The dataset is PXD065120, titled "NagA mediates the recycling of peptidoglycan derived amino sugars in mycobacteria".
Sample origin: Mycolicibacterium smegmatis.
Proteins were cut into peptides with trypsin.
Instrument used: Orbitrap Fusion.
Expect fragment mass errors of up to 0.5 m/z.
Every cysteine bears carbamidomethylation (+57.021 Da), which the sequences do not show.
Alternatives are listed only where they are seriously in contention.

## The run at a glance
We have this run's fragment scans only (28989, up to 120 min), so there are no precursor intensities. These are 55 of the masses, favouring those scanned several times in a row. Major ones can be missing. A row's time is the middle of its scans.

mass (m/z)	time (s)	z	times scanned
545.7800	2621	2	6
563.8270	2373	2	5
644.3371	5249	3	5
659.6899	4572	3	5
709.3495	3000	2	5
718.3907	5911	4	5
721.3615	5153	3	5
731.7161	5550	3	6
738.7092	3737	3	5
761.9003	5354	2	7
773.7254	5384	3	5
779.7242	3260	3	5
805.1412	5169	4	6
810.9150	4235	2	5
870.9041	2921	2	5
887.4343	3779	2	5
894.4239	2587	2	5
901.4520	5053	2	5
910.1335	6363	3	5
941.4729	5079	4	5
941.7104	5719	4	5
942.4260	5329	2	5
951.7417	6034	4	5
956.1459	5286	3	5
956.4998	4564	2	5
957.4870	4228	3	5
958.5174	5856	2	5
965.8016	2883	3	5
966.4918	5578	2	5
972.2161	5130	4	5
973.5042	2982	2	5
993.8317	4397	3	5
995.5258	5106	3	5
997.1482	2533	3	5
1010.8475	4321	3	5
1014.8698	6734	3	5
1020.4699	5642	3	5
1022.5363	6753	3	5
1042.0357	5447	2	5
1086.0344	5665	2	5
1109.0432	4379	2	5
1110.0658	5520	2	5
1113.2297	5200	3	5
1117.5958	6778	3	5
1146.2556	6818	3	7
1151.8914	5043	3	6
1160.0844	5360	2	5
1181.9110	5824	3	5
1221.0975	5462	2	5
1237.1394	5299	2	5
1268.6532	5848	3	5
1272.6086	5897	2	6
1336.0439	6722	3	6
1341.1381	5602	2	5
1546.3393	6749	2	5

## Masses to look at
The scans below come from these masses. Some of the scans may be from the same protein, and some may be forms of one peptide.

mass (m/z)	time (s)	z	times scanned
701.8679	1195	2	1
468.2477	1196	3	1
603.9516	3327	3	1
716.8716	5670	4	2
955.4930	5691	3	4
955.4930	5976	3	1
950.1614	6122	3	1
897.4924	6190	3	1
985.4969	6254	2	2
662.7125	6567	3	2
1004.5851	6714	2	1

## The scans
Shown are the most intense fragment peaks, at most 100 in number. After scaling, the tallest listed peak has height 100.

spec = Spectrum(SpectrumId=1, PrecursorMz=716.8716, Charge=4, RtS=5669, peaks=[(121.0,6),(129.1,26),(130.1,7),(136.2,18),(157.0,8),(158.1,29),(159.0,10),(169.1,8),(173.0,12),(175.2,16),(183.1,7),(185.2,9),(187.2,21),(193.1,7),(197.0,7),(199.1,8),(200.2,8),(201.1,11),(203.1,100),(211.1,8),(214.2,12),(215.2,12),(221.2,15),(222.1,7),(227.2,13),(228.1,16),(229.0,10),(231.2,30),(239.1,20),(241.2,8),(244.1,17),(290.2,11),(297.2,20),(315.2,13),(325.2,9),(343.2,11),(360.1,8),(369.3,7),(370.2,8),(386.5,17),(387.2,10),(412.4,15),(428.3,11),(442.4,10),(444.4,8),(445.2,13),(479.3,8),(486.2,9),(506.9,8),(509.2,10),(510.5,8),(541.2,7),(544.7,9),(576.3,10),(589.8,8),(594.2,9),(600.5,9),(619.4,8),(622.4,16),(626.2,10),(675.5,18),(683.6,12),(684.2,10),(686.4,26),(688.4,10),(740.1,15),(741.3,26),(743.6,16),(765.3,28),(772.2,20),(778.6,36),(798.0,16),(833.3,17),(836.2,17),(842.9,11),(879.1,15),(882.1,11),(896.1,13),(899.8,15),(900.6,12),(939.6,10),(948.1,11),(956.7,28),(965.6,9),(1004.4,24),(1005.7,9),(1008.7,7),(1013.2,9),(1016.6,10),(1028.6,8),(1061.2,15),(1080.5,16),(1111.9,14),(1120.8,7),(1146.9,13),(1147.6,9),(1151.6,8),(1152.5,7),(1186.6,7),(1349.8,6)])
Call: MVEGGVATIEDVDKAVVAGLSHPM[Oxidation]GPLR [very high]
Protein: 3-hydroxybutyryl-CoA dehydrogenase FadB2 (fadB2, I7F734)
Annotation:
- y1, 175.2
- y3++, 193.1
- y4, 442.4
- y6, 686.4
- y7++, 412.4
- y10, 1080.5
- y11, 1151.6
- y11++, 576.3
- y13, 1349.8
- y13++, 675.5
- y17++, 882.1
- y18++, 939.6
- y19++, 1004.4
- y21+++, 741.3
- y22++, 1146.9
- y23+++, 798.0
- y26+++, 879.1
- b2, 231.2
- b3, 360.1
- y1-H2O, 157.0
- y1-NH3, 158.1
- a2, 203.1

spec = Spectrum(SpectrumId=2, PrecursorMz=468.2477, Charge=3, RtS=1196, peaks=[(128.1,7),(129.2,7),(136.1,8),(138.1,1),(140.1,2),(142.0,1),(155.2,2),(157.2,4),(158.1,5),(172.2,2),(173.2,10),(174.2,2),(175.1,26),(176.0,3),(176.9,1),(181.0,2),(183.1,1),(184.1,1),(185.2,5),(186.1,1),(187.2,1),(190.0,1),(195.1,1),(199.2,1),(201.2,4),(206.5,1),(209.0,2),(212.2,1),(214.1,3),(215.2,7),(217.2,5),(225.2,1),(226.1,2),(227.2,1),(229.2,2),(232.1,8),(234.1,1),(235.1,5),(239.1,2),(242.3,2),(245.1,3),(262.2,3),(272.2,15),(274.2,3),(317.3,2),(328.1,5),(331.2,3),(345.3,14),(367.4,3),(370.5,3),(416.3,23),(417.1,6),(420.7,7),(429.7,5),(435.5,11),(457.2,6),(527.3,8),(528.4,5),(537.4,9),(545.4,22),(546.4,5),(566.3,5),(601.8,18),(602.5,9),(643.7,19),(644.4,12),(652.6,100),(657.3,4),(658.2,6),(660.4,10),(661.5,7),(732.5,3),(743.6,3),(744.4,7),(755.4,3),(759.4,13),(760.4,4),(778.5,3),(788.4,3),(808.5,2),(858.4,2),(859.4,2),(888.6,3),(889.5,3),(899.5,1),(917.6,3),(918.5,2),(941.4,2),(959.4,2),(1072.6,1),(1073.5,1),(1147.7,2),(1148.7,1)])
Call: VTEREKDEALGR [very high]
Protein: 3-hydroxybutyryl-CoA dehydrogenase FadB2 (fadB2, I7F734)
Annotation:
- y1, 175.1
- y2, 232.1
- y3, 345.3
- y4, 416.3
- y5, 545.4
- y6, 660.4
- y7, 788.4
- y8, 917.6
- y9++, 537.4
- y10++, 601.8
- y11++, 652.6
- y11+++, 435.5
- b2, 201.2
- y1-NH3, 158.1
- y2-H2O, 214.1
- y5-H2O, 527.3
- a2 or y3++, 173.2
- y11-H2O++ or y11-NH3++, 643.7
- y4 iso1, 417.1
- y5 iso1, 546.4
- y8 iso1, 918.5

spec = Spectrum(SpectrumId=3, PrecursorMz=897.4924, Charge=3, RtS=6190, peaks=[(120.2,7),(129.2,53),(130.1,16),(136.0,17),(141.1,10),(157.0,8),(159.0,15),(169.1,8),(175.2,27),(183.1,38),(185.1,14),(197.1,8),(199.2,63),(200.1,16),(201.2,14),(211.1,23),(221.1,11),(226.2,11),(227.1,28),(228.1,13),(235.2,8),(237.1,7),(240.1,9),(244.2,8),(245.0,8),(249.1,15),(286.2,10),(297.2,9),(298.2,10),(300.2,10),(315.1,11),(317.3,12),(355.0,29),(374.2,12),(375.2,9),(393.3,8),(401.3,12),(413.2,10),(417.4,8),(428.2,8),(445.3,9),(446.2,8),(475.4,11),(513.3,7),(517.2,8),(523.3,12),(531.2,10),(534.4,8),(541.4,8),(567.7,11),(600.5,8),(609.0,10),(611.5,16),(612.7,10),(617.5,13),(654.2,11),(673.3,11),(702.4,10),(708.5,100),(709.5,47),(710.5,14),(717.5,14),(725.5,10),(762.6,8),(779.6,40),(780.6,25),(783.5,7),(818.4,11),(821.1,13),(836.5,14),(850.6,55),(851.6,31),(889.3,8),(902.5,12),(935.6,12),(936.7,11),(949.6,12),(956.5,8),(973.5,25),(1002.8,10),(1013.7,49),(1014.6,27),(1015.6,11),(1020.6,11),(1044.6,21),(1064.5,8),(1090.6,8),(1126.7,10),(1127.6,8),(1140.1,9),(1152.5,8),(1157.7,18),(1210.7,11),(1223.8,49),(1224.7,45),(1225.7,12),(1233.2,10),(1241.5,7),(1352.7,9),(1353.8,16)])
Call: LIADKMFDEFKEPLYAAPPLLLR [very high]
Protein: 3-hydroxybutyryl-CoA dehydrogenase FadB2 (fadB2, I7F734)
Annotation:
- y1, 175.2
- y3, 401.3
- y5, 611.5
- y6, 708.5
- y6++, 355.0
- y7, 779.6
- y8, 850.6
- y9, 1013.7
- y10, 1126.7
- y11, 1223.8
- b3, 298.2
- b5, 541.4
- b10, 1210.7
- b16++, 956.5
- y7-NH3, 762.6
- b5-H2O, 523.3
- b12-H2O++, 725.5
- a2, 199.2
- F immonium, 120.2
- Y immonium, 136.0
- y6 iso1, 709.5
- y7 iso1, 780.6
- y8 iso1, 851.6
- y9 iso1, 1014.6
- y10 iso1, 1127.6
- y11 iso1, 1224.7

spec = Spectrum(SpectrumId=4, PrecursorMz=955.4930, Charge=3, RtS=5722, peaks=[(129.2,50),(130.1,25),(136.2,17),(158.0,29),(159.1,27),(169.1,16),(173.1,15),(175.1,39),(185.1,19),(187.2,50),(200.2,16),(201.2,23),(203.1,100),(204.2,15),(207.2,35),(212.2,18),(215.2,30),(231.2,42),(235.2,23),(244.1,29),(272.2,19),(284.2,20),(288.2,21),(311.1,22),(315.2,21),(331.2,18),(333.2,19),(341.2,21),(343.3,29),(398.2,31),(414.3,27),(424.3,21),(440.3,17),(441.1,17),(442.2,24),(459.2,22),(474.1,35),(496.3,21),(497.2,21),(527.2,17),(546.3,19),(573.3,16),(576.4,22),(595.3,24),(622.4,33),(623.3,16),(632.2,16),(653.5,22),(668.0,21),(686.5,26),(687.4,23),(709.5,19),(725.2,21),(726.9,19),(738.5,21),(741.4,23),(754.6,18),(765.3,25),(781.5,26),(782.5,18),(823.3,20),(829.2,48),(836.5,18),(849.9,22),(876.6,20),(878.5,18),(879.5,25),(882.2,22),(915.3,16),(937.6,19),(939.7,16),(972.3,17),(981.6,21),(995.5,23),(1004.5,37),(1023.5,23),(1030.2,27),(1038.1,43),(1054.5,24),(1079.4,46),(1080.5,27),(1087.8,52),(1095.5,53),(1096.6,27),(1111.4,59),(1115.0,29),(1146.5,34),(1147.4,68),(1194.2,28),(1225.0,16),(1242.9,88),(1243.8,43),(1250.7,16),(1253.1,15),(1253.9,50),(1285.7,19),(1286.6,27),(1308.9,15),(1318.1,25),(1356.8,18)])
The same neutral mass as scan 1, in a different charge state. The peaks in common include that scan's y1, y4, y6, y11++, y17++, y18++, y19++ and y22++.
Call: MVEGGVATIEDVDKAVVAGLSHPM[Oxidation]GPLR [very high]
Protein: 3-hydroxybutyryl-CoA dehydrogenase FadB2 (fadB2, I7F734)
Annotation:
- y1, 175.1
- y2, 288.2
- y4, 442.2
- y6, 686.5
- y7, 823.3
- y9, 1023.5
- y11++, 576.4
- y12, 1250.7
- y17++, 882.2
- y18++, 939.7
- y19++, 1004.5
- y21++, 1111.4
- y22++, 1146.5
- y24++, 1225.0
- y25++, 1253.1
- b2, 231.2
- b5, 474.1
- b6, 573.3
- y4-H2O, 424.3
- a2, 203.1

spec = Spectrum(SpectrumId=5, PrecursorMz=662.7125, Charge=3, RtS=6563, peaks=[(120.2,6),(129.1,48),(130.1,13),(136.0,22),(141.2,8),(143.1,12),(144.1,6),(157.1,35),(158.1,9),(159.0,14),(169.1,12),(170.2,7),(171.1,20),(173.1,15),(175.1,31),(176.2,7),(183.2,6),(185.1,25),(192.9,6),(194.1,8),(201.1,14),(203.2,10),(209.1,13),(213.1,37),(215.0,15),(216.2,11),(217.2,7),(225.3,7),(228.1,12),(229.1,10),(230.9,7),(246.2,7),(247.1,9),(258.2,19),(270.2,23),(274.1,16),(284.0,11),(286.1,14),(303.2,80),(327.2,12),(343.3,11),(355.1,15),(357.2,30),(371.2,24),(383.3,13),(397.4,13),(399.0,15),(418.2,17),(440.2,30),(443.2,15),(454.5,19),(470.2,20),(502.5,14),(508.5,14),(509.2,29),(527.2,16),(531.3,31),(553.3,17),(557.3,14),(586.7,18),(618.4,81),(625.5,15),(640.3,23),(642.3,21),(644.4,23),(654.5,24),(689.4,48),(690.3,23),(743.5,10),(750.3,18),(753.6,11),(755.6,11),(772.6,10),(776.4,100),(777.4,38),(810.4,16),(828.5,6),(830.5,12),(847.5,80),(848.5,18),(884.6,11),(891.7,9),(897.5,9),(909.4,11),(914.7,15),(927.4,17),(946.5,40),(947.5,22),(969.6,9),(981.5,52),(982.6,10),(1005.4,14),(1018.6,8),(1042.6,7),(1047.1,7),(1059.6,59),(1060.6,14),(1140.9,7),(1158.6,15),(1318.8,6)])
Call: GVLSTISGLVIVASASIDGAR [very high]
Protein: CobQ/CobB/MinD/ParA nucleotide binding domain-containing protein (MSMEG_0067, A0QNJ7)
Annotation:
- y1, 175.1
- y2, 246.2
- y3, 303.2
- y4, 418.2
- y5, 531.3
- y6, 618.4
- y7, 689.4
- y8, 776.4
- y9, 847.5
- y10, 946.5
- y11, 1059.6
- y12, 1158.6
- b2, 157.1
- b3, 270.2
- b4, 357.2
- b9, 828.5
- y11-NH3, 1042.6
- b6-H2O, 553.3
- b20-H2O++, 897.5
- a2, 129.1
- y7 iso1, 690.3
- y8 iso1, 777.4
- y9 iso1, 848.5
- y10 iso1, 947.5
- y11 iso1, 1060.6

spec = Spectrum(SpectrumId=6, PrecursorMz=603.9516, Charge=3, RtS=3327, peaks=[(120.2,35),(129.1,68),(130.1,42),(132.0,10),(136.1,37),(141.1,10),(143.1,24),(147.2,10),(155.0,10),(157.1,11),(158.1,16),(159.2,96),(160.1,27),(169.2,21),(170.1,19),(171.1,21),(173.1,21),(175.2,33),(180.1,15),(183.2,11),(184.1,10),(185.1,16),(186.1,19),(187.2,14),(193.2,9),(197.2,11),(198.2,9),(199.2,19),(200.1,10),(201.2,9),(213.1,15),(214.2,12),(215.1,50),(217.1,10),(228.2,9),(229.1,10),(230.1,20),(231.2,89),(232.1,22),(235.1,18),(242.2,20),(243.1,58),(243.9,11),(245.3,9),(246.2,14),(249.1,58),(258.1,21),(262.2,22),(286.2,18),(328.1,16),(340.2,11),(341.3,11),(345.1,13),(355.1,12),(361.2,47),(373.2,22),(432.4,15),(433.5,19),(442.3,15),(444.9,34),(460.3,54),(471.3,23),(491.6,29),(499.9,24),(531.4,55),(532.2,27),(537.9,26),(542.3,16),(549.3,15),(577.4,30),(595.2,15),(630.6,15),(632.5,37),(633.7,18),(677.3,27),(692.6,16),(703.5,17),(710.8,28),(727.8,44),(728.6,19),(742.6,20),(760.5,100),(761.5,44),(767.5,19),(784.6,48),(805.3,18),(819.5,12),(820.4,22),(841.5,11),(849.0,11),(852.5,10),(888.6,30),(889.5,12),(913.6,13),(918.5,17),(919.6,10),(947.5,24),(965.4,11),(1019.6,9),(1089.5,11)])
Call: EFNDDDWKGATAVVSR [very high]
Protein: CobQ/CobB/MinD/ParA nucleotide binding domain-containing protein (MSMEG_0067, A0QNJ7)
Annotation:
- y1, 175.2
- y2, 262.2
- y3, 361.2
- y4, 460.3
- y5, 531.4
- y6, 632.5
- y7, 703.5
- y8, 760.5
- y9, 888.6
- y9++, 444.9
- y10++, 537.9
- y14++, 767.5
- y1-NH3, 158.1
- y4-H2O, 442.3
- b3-H2O, 373.2
- b9-H2O, 1089.5
- a2, 249.1
- F immonium, 120.2
- W immonium, 159.2
- y8 iso1, 761.5
- y9 iso1, 889.5

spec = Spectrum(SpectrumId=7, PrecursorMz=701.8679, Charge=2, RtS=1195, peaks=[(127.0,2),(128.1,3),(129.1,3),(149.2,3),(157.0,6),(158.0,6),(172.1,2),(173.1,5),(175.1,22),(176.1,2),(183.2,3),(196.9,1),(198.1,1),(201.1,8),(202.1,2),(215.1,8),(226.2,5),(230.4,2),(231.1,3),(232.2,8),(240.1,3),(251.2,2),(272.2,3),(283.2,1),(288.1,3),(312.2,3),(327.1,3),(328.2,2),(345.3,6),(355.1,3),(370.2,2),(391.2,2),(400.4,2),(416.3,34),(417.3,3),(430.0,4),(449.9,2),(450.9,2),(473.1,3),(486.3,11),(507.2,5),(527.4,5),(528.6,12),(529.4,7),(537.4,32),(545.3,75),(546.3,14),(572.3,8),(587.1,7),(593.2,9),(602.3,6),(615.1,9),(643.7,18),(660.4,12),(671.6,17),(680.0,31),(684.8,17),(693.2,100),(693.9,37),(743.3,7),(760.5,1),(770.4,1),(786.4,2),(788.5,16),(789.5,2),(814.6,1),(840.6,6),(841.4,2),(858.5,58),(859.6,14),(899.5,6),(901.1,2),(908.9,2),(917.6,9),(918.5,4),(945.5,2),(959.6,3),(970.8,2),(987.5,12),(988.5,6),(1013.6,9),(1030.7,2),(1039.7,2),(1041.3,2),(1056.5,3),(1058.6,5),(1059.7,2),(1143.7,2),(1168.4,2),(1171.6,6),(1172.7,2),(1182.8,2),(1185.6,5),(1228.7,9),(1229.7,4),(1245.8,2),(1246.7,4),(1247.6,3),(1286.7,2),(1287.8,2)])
Same neutral mass as scan 2, in a different charge state and at about the same time. Shared peaks include scan 2's y2, y3, y4, y5, y6, y7, y8 and y9++.
Call: VTEREKDEALGR [very high]
Protein: 3-hydroxybutyryl-CoA dehydrogenase FadB2 (fadB2, I7F734)
Annotation:
- y1, 175.1
- y2, 232.2
- y3, 345.3
- y4, 416.3
- y5, 545.3
- y6, 660.4
- y7, 788.5
- y8, 917.6
- y9++, 537.4
- b2, 201.1
- b4, 486.3
- b6, 743.3
- b7, 858.5
- b8, 987.5
- b9, 1058.6
- b10, 1171.6
- b11, 1228.7
- y2-NH3, 215.1
- y3-H2O, 327.1
- y5-H2O, 527.4
- y8-H2O, 899.5
- y9-NH3, 1056.5
- y10-NH3, 1185.6
- b2-H2O, 183.2
- b3-H2O, 312.2
- b7-H2O, 840.6
- a2, 173.1
- parent-H2O++, 693.2
- y4 iso1, 417.3
- y5 iso1, 546.3
- y7 iso1, 789.5
- b7 iso1, 859.6
- y8 iso1, 918.5
- b8 iso1, 988.5
- b9 iso1, 1059.7
- b10 iso1, 1172.7
- b11 iso1, 1229.7

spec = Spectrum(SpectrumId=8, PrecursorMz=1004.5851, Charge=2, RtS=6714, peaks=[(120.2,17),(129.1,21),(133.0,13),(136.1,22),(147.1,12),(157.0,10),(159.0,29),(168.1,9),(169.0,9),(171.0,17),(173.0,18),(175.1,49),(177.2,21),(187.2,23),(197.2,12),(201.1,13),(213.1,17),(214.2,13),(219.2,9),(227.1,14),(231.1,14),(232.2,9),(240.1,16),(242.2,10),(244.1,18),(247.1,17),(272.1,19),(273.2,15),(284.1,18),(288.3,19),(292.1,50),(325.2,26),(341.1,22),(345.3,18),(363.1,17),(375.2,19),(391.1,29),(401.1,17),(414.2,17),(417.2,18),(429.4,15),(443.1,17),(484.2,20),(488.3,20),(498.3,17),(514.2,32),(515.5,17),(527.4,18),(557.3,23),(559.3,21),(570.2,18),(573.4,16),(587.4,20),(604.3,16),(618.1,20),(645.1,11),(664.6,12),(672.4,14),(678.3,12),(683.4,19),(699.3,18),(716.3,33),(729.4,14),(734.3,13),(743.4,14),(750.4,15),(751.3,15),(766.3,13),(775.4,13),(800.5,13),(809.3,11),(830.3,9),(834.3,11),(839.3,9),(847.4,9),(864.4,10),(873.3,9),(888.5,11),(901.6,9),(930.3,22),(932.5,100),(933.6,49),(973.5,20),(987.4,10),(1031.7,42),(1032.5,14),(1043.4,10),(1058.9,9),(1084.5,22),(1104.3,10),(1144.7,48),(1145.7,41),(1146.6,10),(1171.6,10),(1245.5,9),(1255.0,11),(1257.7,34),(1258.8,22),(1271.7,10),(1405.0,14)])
Call: SGFVVNFLLVPYLLSAIR [very high]
Protein: 3-hydroxybutyryl-CoA dehydrogenase FadB2 (fadB2, I7F734)
Annotation:
- y1, 175.1
- y5, 559.3
- y6, 672.4
- y8, 932.5
- y9, 1031.7
- y10, 1144.7
- y11, 1257.7
- b3, 292.1
- b4, 391.1
- b6, 604.3
- b7, 751.3
- b8, 864.4
- b7-NH3, 734.3
- b8-NH3, 847.4
- a4, 363.1
- Y immonium, 136.1
- y8 iso1, 933.6
- y10 iso1, 1145.7
- y11 iso1, 1258.8

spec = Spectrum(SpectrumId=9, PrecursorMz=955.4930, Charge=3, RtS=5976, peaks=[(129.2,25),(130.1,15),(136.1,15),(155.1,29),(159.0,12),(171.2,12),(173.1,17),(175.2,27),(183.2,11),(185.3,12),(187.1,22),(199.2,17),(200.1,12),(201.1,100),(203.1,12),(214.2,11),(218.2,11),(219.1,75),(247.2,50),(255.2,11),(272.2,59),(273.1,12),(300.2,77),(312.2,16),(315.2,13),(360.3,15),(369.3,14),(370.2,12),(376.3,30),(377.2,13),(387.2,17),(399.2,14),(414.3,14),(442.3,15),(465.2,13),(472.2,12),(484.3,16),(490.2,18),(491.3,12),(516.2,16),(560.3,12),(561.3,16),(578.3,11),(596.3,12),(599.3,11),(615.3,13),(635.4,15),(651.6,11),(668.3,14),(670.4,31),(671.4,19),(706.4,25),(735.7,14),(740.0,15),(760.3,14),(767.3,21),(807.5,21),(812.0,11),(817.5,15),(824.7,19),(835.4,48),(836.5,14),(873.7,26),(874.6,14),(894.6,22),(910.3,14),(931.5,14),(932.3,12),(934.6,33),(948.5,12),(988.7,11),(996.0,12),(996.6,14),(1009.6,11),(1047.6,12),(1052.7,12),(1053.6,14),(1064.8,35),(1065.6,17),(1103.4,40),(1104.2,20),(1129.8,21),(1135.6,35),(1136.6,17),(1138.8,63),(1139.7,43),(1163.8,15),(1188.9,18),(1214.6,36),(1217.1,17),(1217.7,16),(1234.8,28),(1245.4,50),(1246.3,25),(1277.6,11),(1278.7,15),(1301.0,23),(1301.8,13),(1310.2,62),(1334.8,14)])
Call: M[Oxidation]VEGGVATIEDVDKAVVAGLSHPMGPLR [very high]
Protein: 3-hydroxybutyryl-CoA dehydrogenase FadB2 (fadB2, I7F734)
Annotation:
- y1, 175.2
- y4, 442.3
- y6, 670.4
- y7, 807.5
- y8, 894.6
- y10, 1064.8
- y11, 1135.6
- y12, 1234.8
- y15++, 767.3
- y16++, 824.7
- y19++, 996.0
- y20++, 1052.7
- y21++, 1103.4
- y22++, 1138.8
- y25++, 1245.4
- b2, 247.2
- b3, 376.3
- b5, 490.2
- y10-NH3, 1047.6
- b5-H2O, 472.2
- a2, 219.1
- a6, 561.3
- b12 or y12-NH3, 1217.7
- y10 iso1, 1065.6
- y11 iso1, 1136.6

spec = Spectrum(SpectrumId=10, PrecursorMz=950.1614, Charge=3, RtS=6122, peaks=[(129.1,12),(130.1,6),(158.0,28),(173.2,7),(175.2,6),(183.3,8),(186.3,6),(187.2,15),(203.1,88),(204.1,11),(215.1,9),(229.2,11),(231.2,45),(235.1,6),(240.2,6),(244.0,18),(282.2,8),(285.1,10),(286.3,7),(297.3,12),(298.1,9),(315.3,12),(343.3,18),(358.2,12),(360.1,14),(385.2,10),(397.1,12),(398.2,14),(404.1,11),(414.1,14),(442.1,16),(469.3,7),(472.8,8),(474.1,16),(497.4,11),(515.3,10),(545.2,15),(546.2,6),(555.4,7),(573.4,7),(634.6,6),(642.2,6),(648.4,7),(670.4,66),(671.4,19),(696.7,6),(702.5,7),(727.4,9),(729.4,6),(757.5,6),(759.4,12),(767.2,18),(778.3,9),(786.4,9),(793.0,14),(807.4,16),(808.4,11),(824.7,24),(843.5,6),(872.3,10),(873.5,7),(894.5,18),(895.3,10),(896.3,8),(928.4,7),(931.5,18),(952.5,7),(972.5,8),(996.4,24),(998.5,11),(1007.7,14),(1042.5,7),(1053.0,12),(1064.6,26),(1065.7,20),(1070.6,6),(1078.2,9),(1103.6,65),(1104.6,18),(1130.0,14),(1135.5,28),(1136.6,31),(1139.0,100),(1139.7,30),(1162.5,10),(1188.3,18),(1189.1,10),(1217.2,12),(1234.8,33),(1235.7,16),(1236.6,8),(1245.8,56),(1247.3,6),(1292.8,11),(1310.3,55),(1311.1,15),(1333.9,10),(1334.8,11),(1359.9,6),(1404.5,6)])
Compared with scan 4, this peptide measures about 15.99 Da lighter. Recurring here: that scan's b2, b5 and y1. Shifted by that mass, divided by the ion's charge: scan 4's y6 to 670.4, y7 to 807.4, y9 to 1007.7, y12 to 1234.8, y18++ to 931.5.
Call: MVEGGVATIEDVDKAVVAGLSHPMGPLR [very high]
Protein: 3-hydroxybutyryl-CoA dehydrogenase FadB2 (fadB2, I7F734)
Annotation:
- y1, 175.2
- y3, 385.2
- y6, 670.4
- y7, 807.4
- y8, 894.5
- y9, 1007.7
- y10, 1064.6
- y11, 1135.5
- y12, 1234.8
- y13, 1333.9
- y15++, 767.2
- y16++, 824.7
- y18++, 931.5
- y19++, 996.4
- y23++, 1188.3
- b2, 231.2
- b3, 360.1
- b5, 474.1
- a2, 203.1
- b8-H2O or b22+++, 727.4
- y22++ or b23++, 1139.0
- y6 iso1, 671.4
- y8 iso1, 895.3
- y10 iso1, 1065.7
- y12 iso1, 1235.7

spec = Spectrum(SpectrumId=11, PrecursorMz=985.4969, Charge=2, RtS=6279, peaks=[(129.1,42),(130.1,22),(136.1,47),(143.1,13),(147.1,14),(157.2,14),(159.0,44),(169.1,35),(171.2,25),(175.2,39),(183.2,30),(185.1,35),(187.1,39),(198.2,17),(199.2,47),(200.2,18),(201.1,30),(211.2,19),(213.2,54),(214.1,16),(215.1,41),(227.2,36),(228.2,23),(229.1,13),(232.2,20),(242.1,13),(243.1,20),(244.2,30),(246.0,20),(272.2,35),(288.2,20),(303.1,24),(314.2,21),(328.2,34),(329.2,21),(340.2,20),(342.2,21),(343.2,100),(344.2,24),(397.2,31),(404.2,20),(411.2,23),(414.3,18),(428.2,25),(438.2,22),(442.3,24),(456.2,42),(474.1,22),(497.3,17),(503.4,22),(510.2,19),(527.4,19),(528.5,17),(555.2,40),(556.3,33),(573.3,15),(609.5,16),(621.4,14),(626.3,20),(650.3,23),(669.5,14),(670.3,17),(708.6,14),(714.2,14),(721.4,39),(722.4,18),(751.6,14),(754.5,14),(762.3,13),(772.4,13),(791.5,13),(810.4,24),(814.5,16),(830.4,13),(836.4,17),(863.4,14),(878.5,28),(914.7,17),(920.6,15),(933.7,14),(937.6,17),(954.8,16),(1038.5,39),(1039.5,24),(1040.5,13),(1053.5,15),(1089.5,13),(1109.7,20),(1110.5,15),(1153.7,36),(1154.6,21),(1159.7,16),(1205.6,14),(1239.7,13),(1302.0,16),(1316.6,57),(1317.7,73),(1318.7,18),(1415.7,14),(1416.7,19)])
Call: AGVDVLVYDTTDAFVTAGR [very high]
Protein: 3-hydroxybutyryl-CoA dehydrogenase FadB2 (fadB2, I7F734)
Annotation:
- y1, 175.2
- y2, 232.2
- y3, 303.1
- y4, 404.2
- y5, 503.4
- y6, 650.3
- y7, 721.4
- y8, 836.4
- y9, 937.6
- y10, 1038.5
- y11, 1153.7
- y12, 1316.6
- y13, 1415.7
- y15++, 814.5
- b2, 129.1
- b3, 228.2
- b4, 343.2
- b5, 442.3
- b6, 555.2
- y1-H2O, 157.2
- y2-NH3, 215.1
- a5, 414.3
- Y immonium, 136.1
- y7 iso1, 722.4
- y10 iso1, 1039.5
- y11 iso1, 1154.6

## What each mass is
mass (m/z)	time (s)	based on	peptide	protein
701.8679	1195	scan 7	VTEREKDEALGR	fadB2
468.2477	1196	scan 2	VTEREKDEALGR	fadB2
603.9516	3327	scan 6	EFNDDDWKGATAVVSR	CobQ/CobB/MinD/ParA nucleotide binding domain-containing protein (A0QNJ7)
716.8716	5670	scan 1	MVEGGVATIEDVDKAVVAGLSHPM[Oxidation]GPLR	fadB2
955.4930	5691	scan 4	MVEGGVATIEDVDKAVVAGLSHPM[Oxidation]GPLR	fadB2
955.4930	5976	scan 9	M[Oxidation]VEGGVATIEDVDKAVVAGLSHPMGPLR	fadB2
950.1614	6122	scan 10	MVEGGVATIEDVDKAVVAGLSHPMGPLR	fadB2
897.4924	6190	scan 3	LIADKMFDEFKEPLYAAPPLLLR	fadB2
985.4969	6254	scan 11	AGVDVLVYDTTDAFVTAGR	fadB2
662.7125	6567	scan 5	GVLSTISGLVIVASASIDGAR	CobQ/CobB/MinD/ParA nucleotide binding domain-containing protein (A0QNJ7)
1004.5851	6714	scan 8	SGFVVNFLLVPYLLSAIR	fadB2

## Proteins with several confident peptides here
- Scans 1, 2, 3, 4, 7, 8, 9, 10 and 11: 5 peptides of 3-hydroxybutyryl-CoA dehydrogenase FadB2 (fadB2, I7F734). These scans cover residues 27-45, 61-72, 189-234 and 246-268 of its 286 residues.
- Scans 5 and 6: 2 peptides of CobQ/CobB/MinD/ParA nucleotide binding domain-containing protein (MSMEG_0067, A0QNJ7). These scans cover residues 321-336 and 356-376 of its 474 residues.